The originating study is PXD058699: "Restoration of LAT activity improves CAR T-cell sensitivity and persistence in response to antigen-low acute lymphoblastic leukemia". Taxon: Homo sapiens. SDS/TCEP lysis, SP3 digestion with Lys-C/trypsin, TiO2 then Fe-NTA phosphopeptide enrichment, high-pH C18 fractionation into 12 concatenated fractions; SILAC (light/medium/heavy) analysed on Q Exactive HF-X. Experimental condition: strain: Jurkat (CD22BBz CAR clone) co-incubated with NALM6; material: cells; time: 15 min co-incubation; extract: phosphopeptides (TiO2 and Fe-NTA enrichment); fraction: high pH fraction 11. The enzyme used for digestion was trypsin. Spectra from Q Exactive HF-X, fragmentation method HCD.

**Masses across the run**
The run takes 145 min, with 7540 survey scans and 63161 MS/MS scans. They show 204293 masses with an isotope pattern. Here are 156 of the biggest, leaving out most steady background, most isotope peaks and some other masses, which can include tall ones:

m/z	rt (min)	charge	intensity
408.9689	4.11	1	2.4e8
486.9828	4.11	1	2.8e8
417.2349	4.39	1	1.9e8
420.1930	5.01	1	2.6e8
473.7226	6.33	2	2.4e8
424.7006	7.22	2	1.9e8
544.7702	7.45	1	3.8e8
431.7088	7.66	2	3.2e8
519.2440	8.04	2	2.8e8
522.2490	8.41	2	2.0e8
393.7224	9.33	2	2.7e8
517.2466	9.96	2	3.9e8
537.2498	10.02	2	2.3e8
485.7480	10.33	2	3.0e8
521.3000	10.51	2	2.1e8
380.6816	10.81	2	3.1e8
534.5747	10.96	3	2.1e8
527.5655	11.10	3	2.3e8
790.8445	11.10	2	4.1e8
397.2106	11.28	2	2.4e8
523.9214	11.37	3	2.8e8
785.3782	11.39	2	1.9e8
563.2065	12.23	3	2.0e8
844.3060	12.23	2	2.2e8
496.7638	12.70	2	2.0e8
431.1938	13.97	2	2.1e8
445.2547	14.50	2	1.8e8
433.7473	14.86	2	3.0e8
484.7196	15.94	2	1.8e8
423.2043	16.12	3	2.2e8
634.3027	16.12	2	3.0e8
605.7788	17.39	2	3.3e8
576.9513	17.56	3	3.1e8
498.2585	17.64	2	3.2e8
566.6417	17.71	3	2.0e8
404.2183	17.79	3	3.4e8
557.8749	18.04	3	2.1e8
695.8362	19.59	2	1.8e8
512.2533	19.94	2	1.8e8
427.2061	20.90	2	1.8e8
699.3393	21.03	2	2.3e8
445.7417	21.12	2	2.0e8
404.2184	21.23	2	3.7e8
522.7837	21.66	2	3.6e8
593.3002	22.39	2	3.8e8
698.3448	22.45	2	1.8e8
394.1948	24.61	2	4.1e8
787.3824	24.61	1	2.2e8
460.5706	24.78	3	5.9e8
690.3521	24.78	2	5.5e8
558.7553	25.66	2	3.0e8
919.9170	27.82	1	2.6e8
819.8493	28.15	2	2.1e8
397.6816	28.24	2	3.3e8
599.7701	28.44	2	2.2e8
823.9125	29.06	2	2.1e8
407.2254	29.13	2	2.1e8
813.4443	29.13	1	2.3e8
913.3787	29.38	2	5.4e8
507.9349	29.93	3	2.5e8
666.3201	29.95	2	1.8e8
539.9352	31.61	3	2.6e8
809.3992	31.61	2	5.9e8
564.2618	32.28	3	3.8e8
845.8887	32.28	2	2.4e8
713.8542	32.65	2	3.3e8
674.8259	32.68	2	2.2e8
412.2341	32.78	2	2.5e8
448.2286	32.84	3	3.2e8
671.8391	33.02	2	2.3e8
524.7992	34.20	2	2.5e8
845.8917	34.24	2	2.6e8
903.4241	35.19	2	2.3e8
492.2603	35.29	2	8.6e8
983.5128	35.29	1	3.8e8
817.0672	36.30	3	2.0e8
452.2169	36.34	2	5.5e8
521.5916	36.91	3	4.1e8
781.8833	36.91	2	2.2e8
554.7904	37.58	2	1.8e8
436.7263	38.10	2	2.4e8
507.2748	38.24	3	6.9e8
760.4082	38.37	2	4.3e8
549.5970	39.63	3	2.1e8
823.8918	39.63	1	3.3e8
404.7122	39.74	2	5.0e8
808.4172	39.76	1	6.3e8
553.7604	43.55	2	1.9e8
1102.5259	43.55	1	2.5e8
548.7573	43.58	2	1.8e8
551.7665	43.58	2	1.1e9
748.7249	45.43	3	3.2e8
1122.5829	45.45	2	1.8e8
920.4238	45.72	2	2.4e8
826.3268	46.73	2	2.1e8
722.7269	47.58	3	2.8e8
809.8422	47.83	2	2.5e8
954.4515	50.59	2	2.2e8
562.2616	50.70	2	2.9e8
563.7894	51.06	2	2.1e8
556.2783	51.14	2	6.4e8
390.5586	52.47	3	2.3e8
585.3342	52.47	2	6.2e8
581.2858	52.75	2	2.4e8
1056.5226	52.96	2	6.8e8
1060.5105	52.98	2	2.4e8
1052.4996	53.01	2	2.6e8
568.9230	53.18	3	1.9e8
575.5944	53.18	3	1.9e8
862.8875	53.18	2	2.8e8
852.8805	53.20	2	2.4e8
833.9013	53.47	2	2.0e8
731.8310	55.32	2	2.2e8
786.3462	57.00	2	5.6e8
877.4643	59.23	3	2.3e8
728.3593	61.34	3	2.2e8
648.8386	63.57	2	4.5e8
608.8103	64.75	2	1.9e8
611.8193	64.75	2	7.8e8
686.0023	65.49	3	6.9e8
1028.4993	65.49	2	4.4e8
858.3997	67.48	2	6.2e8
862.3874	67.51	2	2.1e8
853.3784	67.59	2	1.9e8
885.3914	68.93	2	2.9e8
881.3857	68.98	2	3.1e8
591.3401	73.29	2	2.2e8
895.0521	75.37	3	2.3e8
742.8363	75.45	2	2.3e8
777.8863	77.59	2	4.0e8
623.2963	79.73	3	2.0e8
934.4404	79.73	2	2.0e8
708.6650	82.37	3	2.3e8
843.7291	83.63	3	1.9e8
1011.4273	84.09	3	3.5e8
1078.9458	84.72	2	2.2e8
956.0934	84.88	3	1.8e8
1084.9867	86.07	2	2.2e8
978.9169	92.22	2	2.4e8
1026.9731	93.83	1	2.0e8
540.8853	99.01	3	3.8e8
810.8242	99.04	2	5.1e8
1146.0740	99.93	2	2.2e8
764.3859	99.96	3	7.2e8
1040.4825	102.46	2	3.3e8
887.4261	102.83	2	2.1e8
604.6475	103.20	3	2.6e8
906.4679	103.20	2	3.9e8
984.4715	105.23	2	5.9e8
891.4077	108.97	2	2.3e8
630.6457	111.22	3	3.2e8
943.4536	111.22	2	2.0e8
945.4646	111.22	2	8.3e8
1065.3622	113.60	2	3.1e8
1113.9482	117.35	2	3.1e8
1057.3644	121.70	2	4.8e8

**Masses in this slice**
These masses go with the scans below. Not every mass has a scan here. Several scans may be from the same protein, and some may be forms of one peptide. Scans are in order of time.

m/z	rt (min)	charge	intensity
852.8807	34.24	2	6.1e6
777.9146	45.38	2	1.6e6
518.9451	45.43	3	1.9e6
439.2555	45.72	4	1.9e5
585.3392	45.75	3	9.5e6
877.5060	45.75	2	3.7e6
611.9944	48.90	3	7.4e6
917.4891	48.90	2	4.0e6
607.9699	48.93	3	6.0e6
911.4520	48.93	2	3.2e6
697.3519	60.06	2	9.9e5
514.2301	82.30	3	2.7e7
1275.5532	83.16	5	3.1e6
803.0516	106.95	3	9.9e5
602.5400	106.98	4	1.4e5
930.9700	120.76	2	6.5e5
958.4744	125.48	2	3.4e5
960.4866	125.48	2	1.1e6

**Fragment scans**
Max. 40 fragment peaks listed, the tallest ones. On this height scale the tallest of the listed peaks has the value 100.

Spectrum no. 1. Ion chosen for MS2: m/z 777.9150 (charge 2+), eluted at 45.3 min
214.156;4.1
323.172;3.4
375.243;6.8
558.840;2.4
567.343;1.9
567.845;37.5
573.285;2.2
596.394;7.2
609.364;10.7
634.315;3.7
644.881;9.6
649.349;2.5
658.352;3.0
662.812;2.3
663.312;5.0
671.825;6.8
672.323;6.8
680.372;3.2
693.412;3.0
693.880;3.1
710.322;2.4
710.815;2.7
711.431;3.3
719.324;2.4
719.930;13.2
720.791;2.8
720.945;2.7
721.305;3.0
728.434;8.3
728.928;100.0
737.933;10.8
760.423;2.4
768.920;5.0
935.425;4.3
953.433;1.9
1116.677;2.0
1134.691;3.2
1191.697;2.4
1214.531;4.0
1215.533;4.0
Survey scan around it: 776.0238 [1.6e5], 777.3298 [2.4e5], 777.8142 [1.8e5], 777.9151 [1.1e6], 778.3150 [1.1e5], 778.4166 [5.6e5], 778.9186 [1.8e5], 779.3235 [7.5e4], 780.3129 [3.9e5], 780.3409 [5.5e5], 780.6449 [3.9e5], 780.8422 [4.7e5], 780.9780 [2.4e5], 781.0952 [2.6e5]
Peptide candidates:
#1 APAT[Phospho]PASATLGR[Label:13C(6)]PPR[Label:13C(6)], leaning
From: ABI gene family member 3 (ABI3, Q9P2A4), if the peptide is right
Fragment annotation: b4-98 323.172, y3 375.243, y11-18^2+ 558.840, y11^2+ 567.845, y12-98^2+ 609.364, y13-98^2+ 644.881, y12-18^2+ 649.349, y12^2+ 658.352, y14-98^2+ 693.412, y13^2+ 693.880, precursor-98^2+ 728.928, precursor-18^2+ 768.920, y11-18 1116.677, y11 1134.691

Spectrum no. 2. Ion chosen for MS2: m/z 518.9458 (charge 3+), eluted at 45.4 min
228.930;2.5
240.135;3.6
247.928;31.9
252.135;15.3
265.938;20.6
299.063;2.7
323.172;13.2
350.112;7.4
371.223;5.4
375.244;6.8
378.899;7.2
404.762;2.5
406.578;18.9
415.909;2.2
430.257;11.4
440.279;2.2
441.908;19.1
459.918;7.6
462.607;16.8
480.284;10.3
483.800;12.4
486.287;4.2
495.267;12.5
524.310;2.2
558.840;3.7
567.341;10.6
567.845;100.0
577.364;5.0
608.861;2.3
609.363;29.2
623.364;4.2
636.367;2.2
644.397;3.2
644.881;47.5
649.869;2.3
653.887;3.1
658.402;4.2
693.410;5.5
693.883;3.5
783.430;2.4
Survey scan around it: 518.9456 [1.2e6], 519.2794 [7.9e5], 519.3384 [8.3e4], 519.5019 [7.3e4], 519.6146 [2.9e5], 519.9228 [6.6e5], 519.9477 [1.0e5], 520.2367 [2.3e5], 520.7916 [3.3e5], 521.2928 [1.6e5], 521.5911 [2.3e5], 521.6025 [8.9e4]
Peptide candidates:
#1 APAT[Phospho]PASATLGR[Label:13C(6)]PPR[Label:13C(6)], confident
From: ABI gene family member 3 (ABI3, Q9P2A4)
Fragment annotation: b3 240.135, b4-98 323.172, internal-PAT[Phospho] 350.112, y3 375.244, y7^2+ 404.762, y8^2+ 440.279, y9^2+ 483.800, precursor-98^3+ 486.287, y14^3+ 495.267, y11-18^2+ 558.840, y11^2+ 567.845, y5-17 577.364, y12-98^2+ 609.363, y13-98^2+ 644.881, y14-98^2+ 693.410

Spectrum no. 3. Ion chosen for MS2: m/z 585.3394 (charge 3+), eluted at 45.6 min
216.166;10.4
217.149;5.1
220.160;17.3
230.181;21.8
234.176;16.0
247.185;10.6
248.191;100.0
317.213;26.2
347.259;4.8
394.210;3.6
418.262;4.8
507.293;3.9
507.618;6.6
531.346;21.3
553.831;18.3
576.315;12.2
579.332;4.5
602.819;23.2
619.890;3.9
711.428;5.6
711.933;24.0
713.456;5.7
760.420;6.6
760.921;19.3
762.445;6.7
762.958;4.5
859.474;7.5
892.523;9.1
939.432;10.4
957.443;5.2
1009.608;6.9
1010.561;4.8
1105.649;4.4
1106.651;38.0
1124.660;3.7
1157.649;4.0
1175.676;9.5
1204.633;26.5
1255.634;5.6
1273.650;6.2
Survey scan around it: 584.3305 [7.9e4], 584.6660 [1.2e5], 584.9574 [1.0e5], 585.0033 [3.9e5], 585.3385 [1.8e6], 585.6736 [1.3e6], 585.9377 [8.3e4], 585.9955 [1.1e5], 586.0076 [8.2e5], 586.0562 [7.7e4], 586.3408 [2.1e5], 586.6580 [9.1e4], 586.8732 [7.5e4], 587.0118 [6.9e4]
Peptide candidates:
#1 K[Label:2H(4)]TPSK[Label:2H(4)]PPAQLS[Phospho]PSVPK[Label:2H(4)], confident
From: DNA repair protein XRCC1 (XRCC1, P18887)
Fragment annotation: b2-18 216.166, b2-17 217.149, internal-SK[Label:2H(4)] 220.160, y2-18 230.181, b2 234.176, y2 248.191, internal-PSK[Label:2H(4)] 317.213, y3 347.259, internal-PPAQ 394.210, b4 418.262, internal-PPAQL 507.293, y14^3+ 507.618, y5 531.346, y11-98^2+ 553.831, precursor-18^3+ 579.332, y11^2+ 602.819, y12-98^2+ 619.890, y14-98^2+ 711.933, y7-98 713.456, y14^2+ 760.921, y10-98 1009.608, y11-98 1106.651, y11 1204.633

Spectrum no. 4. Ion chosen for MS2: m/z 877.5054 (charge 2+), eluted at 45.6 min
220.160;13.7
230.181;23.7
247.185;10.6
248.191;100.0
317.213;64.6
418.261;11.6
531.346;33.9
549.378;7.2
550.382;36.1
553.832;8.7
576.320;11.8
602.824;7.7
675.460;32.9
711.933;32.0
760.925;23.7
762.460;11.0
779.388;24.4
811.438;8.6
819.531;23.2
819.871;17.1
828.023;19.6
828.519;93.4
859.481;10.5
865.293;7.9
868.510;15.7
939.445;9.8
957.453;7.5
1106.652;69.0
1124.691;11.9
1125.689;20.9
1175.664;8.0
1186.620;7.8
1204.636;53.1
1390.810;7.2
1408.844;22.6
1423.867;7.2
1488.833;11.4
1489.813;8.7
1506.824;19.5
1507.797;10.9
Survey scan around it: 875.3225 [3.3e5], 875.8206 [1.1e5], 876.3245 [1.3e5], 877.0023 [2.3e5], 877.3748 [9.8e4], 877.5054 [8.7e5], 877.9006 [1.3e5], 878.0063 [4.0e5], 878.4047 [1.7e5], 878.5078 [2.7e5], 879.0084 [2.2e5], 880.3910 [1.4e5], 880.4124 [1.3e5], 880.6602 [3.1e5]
Same neutral mass as scan 3, in a different charge state and at about the same time. The peaks in common include scan 3's b4, y2, y5, y11, y11^2+ and y14^2+.
Peptide candidates:
#1 K[Label:2H(4)]TPSK[Label:2H(4)]PPAQLS[Phospho]PSVPK[Label:2H(4)], fairly confident
From: DNA repair protein XRCC1 (XRCC1, P18887)
Fragment annotation: internal-SK[Label:2H(4)] 220.160, y2-18 230.181, y2 248.191, internal-PSK[Label:2H(4)] 317.213, b4 418.261, y5 531.346, b5 550.382, y11-98^2+ 553.832, y11^2+ 602.824, y14-98^2+ 711.933, y14^2+ 760.925, y15-98^2+ 762.460, y7 811.438, precursor-98^2+ 828.519, precursor-18^2+ 868.510, y11-98 1106.652, b11-98 1125.689, y11-18 1186.620, y11 1204.636, b14-98 1408.844, b14-18 1488.833, b14-17 1489.813, b14 1506.824

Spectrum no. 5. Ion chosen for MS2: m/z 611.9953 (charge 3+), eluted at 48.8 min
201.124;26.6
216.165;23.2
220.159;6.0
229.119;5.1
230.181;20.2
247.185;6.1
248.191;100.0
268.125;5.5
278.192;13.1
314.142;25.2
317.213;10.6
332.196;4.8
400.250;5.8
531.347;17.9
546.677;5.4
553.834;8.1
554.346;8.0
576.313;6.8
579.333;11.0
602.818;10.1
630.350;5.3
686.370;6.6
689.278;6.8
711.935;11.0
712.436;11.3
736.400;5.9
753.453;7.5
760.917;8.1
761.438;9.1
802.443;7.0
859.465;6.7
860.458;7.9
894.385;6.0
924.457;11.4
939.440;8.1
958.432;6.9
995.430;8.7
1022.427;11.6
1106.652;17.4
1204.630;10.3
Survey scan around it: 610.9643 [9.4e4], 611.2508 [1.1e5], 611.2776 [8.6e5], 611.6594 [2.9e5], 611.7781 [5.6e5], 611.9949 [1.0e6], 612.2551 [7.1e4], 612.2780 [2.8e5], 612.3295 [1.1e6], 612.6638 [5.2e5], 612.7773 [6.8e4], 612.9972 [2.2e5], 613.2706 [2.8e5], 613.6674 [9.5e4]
Compared with scan 3, the neutral mass is about 79.97 Da heavier. Recurring here: scan 3's y2, y5, y11, y11^2+ and y14^2+. Moved by the same mass: that scan's b2 to 314.142.
Peptide candidates:
#1 K[Label:2H(4)]T[Phospho]PSK[Label:2H(4)]PPAQLS[Phospho]PSVPK[Label:2H(4)], fairly confident
From: DNA repair protein XRCC1 (XRCC1, P18887)
Fragment annotation: b2-98 216.165, internal-SK[Label:2H(4)] 220.159, y2-18 230.181, y2 248.191, b2 314.142, internal-PSK[Label:2H(4)] 317.213, b4-98 400.250, y5 531.347, y11-98^2+ 553.834, precursor-98^3+ 579.333, y11^2+ 602.818, b5 630.350, y14-98^2+ 711.935, y14-98^2+ isotope 712.436, y14^2+ 760.917, y15-98^2+ 802.443, y11-98 1106.652, y11 1204.630

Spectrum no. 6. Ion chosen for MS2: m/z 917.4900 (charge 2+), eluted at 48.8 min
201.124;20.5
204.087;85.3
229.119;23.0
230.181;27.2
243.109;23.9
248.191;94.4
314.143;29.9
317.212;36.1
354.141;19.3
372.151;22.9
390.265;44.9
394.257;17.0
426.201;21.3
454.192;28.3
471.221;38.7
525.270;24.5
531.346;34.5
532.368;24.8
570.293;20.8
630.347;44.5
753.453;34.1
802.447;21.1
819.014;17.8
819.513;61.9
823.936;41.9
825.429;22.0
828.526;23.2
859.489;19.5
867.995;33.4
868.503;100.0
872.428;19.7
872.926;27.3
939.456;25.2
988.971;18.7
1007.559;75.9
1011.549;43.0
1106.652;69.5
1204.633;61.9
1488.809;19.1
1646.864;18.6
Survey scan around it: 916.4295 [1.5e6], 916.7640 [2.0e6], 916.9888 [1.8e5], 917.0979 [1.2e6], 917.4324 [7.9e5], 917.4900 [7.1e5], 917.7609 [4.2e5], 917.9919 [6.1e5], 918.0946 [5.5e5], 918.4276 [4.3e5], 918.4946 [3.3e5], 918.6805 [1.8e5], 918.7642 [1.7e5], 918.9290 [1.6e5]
The same neutral mass as scan 5, in a different charge state and at about the same time. The peaks in common include that scan's b2, b5, y2, y5 and y11.
Peptide candidates:
#1 K[Label:2H(4)]T[Phospho]PSK[Label:2H(4)]PPAQLS[Phospho]PSVPK[Label:2H(4)], fairly confident
From: DNA repair protein XRCC1 (XRCC1, P18887)
Fragment annotation: y2-18 230.181, y2 248.191, b2 314.143, internal-PSK[Label:2H(4)] 317.212, y5 531.346, b5-98 532.368, b5 630.347, y15-98^2+ 802.447, precursor-98^2+ 868.503, y11-98 1106.652, y11 1204.633, b14-98 1488.809

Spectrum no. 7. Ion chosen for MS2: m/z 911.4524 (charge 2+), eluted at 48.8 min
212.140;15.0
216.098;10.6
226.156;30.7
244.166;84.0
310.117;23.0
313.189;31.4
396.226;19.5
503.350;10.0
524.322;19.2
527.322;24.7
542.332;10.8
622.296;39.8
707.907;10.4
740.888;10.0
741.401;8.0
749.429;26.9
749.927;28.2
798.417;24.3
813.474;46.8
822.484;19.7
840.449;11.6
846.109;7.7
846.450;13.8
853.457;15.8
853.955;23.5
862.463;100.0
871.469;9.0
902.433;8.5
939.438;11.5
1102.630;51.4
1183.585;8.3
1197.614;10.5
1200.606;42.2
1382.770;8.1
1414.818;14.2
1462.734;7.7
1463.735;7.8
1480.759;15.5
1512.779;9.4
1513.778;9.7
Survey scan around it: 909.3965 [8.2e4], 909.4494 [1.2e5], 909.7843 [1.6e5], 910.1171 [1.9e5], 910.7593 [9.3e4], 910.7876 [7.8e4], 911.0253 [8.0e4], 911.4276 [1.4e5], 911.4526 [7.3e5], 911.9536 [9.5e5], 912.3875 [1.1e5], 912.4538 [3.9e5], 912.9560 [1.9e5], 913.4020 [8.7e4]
Peptide candidates:
#1 KT[Phospho]PSKPPAQLS[Phospho]PSVPK, fairly confident
From: DNA repair protein XRCC1 (XRCC1, P18887)
Fragment annotation: b2-98 212.140, y2-18 226.156, y2 244.166, b2 310.117, internal-PSK 313.189, b4-98 396.226, b5-98 524.322, y5 527.322, b5 622.296, y14-98^2+ 707.907, b14-98^2+ 740.888, y15-98^2+ 798.417, precursor-98^2+ 862.463, y11-98 1102.630, y11-17 1183.585, b11-98 1197.614, y11 1200.606, y14-98 1414.818, b14-98 1480.759, y14 1512.779, y14 isotope 1513.778

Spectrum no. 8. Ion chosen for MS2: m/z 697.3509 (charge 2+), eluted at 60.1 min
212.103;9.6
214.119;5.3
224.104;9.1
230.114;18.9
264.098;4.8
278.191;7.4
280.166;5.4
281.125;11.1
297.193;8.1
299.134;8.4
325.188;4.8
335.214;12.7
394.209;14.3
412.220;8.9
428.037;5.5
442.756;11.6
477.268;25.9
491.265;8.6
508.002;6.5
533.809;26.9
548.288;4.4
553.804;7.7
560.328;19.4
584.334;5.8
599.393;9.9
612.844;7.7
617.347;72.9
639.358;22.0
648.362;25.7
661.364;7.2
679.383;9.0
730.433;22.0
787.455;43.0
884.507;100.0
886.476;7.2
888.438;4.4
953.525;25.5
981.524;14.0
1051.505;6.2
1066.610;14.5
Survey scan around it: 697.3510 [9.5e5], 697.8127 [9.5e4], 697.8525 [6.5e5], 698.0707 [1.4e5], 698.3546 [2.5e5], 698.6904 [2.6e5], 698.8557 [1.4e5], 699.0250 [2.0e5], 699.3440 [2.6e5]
Peptide candidates:
#1 AGTLS[Phospho]PGLGPQGPR[Label:13C(6)], confident
From: Inositol-pentakisphosphate 2-kinase (IPPK, Q9H8X2)
Fragment annotation: b3-18 212.103, b3 230.114, y2 278.191, b4-18 325.188, y3 335.214, b5-98 412.220, y9^2+ 442.756, y10-98^2+ 477.268, y11-98^2+ 533.809, y5 560.328, y12-98^2+ 584.334, y13-98^2+ 612.844, y6 617.347, precursor-98^2+ 648.362, b8-98 679.383, y7 730.433, y8 787.455, y9 884.507, y10-98 953.525, y10 1051.505, y11-98 1066.610

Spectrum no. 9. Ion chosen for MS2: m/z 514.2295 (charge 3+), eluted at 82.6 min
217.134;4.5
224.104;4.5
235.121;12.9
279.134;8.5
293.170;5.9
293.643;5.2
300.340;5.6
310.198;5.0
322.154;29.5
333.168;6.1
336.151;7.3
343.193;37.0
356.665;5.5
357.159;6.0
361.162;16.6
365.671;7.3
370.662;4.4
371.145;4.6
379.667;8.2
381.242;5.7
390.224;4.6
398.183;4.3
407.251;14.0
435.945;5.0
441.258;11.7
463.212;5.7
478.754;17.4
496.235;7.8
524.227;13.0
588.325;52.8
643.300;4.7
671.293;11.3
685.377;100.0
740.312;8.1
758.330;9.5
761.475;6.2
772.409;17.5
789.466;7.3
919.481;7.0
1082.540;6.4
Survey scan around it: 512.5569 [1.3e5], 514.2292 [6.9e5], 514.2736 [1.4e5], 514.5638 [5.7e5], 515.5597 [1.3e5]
Peptide candidates: no confident match

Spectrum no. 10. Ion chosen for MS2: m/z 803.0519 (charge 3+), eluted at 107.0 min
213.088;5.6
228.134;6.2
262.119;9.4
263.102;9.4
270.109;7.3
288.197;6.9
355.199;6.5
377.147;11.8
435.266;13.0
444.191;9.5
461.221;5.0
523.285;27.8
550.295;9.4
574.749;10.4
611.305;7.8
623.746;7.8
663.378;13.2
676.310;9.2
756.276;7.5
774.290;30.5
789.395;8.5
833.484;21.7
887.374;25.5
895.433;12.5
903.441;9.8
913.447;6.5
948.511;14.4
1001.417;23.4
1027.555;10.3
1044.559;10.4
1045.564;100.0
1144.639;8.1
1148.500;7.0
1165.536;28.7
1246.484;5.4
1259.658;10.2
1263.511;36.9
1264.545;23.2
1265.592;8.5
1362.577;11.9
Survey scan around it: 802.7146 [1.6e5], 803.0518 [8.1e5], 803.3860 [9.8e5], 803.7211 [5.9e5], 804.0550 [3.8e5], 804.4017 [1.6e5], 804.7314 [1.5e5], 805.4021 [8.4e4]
Peptide candidates:
#1 R[Label:13C(6)]GGS[Phospho]DTNLNFDVPDGILDFHK[Label:2H(4)], fairly confident
From: Transmembrane and coiled-coil domain protein 3 (TMCC3, Q9ULS5)
Fragment annotation: internal-PD 213.088, internal-NL 228.134, internal-NF 262.119, internal-FD 263.102, internal-PDG 270.109, y2 288.197, internal-NFD 377.147, y3 435.266, b8^2+ 444.191, b5-98 461.221, y9^2+ 523.285, y4 550.295, b10^2+ 574.749, internal-PDGILD 611.305, b11-17^2+ 623.746, y5 663.378, b7-98 676.310, b7-18 756.276, b7 774.290, b8-98 789.395, y7 833.484, b8 887.374, b9-98 903.441, y8 948.511, b9 1001.417, y9-18 1027.555, y9 1045.564, y10 1144.639, b11-98 1165.536, b11-17 1246.484, y11 1259.658, b11 1263.511, b12 1362.577

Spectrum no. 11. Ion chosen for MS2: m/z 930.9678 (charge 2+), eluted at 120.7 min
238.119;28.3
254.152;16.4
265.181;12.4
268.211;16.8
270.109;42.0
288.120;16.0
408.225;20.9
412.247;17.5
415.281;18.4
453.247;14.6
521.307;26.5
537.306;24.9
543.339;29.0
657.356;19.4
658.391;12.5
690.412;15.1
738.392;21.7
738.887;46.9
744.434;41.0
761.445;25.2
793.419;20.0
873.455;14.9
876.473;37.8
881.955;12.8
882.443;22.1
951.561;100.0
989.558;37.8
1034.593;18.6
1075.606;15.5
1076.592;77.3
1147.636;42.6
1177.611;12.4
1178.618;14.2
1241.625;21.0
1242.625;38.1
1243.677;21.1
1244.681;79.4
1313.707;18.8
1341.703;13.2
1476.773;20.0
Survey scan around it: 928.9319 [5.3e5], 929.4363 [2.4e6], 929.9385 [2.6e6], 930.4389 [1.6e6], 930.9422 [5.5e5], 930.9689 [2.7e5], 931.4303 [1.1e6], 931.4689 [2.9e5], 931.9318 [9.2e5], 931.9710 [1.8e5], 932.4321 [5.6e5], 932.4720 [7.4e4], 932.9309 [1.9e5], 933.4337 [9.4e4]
Peptide candidates:
#1 SGMPGVSLT[Phospho]PPVFVFNK[Label:2H(4)], tentative
#2 SGMPGVS[Phospho]LTPPVFVFNK[Label:2H(4)], doubtful
The fragments leave the site open.
From: Transmembrane and coiled-coil domain protein 3 (TMCC3, Q9ULS5), if the peptide is right
Fragment annotation (best match): internal-PGV 254.152, y2 265.181, y3 412.247, y5 658.391, y14-98^2+ 744.434, y14^2+ 793.419, y8 951.561, y9-98 1034.593

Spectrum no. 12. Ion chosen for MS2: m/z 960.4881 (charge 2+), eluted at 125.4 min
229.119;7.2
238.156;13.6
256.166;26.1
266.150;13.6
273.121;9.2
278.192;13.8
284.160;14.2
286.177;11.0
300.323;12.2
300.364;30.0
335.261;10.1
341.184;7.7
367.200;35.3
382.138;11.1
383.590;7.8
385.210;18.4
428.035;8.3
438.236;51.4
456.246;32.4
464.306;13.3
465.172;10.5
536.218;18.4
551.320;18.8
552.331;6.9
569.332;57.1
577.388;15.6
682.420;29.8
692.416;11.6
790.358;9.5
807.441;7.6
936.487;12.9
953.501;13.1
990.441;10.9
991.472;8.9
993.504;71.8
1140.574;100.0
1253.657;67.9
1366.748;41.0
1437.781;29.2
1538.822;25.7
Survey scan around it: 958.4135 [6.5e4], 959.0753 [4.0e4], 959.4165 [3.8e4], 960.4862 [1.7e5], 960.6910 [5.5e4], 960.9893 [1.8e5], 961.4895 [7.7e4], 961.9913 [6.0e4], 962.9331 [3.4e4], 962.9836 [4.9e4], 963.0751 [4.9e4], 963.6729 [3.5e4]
Peptide candidates:
#1 S[Phospho]TITALLFGEDDLEALK[Label:2H(4)], leaning
#2 ST[Phospho]ITALLFGEDDLEALK[Label:2H(4)], doubtful
The fragments leave the site open.
From: Small G protein signaling modulator 3 (SGSM3, Q96HU1)
Fragment annotation (best match): internal-DL 229.119, b3-98 284.160, internal-ITA 286.177, y3 335.261, b3 382.138, b4-98 385.210, b5-98 456.246, y4 464.306, b4-18 465.172, b5-18 536.218, b6-98 569.332, y5 577.388, b7-98 682.420, y6 692.416, y7 807.441, y8 936.487, y9 993.504, y10 1140.574, y11 1253.657, y12 1366.748, y13 1437.781, y14 1538.822

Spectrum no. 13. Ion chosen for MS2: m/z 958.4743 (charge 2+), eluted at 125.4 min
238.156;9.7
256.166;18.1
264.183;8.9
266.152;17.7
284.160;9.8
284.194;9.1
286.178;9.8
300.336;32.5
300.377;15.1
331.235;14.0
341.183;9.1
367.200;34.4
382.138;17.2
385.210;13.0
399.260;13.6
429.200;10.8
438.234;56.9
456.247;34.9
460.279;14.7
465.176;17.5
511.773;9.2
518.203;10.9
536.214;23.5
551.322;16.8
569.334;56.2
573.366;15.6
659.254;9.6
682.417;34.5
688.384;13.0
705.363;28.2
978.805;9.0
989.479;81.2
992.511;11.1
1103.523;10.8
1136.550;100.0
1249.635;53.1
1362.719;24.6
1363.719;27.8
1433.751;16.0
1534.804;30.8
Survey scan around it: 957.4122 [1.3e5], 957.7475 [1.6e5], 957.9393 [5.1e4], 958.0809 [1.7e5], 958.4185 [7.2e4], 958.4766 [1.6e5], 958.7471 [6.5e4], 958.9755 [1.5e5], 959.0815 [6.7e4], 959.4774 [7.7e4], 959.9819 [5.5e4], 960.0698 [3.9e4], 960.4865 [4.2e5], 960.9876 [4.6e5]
Peptide candidates:
#1 S[Phospho]TITALLFGEDDLEALK, leaning
#2 ST[Phospho]ITALLFGEDDLEALK, doubtful
The fragments leave the site open.
From: Small G protein signaling modulator 3 (SGSM3, Q96HU1)
Fragment annotation (best match): b3-98 284.160, internal-ITA 286.178, y3 331.235, b3 382.138, b4-98 385.210, internal-ITAL 399.260, internal-DLEA 429.200, b5-98 456.247, y4 460.279, b4-18 465.176, b5-18 536.214, b6-98 569.334, y5 573.366, b7-98 682.417, y6 688.384, y9 989.479, y10 1136.550, y11 1249.635, y12 1362.719, y12 isotope 1363.719, y13 1433.751, y14 1534.804

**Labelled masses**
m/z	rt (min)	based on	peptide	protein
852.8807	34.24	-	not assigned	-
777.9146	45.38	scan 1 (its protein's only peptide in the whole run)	APAT[Phospho]PASATLGR[Label:13C(6)]PPR[Label:13C(6)] (uncertain)	ABI3, if the peptide is right (rests on one peptide)
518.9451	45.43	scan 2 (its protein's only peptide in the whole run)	APAT[Phospho]PASATLGR[Label:13C(6)]PPR[Label:13C(6)]	ABI3 (rests on one peptide)
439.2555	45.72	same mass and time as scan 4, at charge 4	K[Label:2H(4)]TPSK[Label:2H(4)]PPAQLS[Phospho]PSVPK[Label:2H(4)]	XRCC1
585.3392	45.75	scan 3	K[Label:2H(4)]TPSK[Label:2H(4)]PPAQLS[Phospho]PSVPK[Label:2H(4)]	XRCC1
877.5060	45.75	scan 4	K[Label:2H(4)]TPSK[Label:2H(4)]PPAQLS[Phospho]PSVPK[Label:2H(4)]	XRCC1
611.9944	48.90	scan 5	K[Label:2H(4)]T[Phospho]PSK[Label:2H(4)]PPAQLS[Phospho]PSVPK[Label:2H(4)]	XRCC1
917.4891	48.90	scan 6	K[Label:2H(4)]T[Phospho]PSK[Label:2H(4)]PPAQLS[Phospho]PSVPK[Label:2H(4)]	XRCC1
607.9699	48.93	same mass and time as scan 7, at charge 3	KT[Phospho]PSKPPAQLS[Phospho]PSVPK	XRCC1
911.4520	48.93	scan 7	KT[Phospho]PSKPPAQLS[Phospho]PSVPK	XRCC1
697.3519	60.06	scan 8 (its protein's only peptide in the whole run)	AGTLS[Phospho]PGLGPQGPR[Label:13C(6)]	IPPK (rests on one peptide)
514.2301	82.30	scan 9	not assigned	-
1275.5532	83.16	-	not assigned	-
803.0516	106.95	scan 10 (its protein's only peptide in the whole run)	R[Label:13C(6)]GGS[Phospho]DTNLNFDVPDGILDFHK[Label:2H(4)]	TMCC3 (rests on one peptide)
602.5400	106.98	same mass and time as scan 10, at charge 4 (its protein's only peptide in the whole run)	R[Label:13C(6)]GGS[Phospho]DTNLNFDVPDGILDFHK[Label:2H(4)]	TMCC3 (rests on one peptide)
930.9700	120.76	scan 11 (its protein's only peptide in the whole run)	SGMPGVSLT[Phospho]PPVFVFNK[Label:2H(4)] (uncertain)	TMCC3, if the peptide is right (rests on one peptide)
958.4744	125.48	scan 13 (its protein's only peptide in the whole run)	S[Phospho]TITALLFGEDDLEALK (site uncertain)	SGSM3 (rests on one peptide)
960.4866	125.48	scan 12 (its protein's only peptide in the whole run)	S[Phospho]TITALLFGEDDLEALK[Label:2H(4)] (site uncertain)	SGSM3 (rests on one peptide)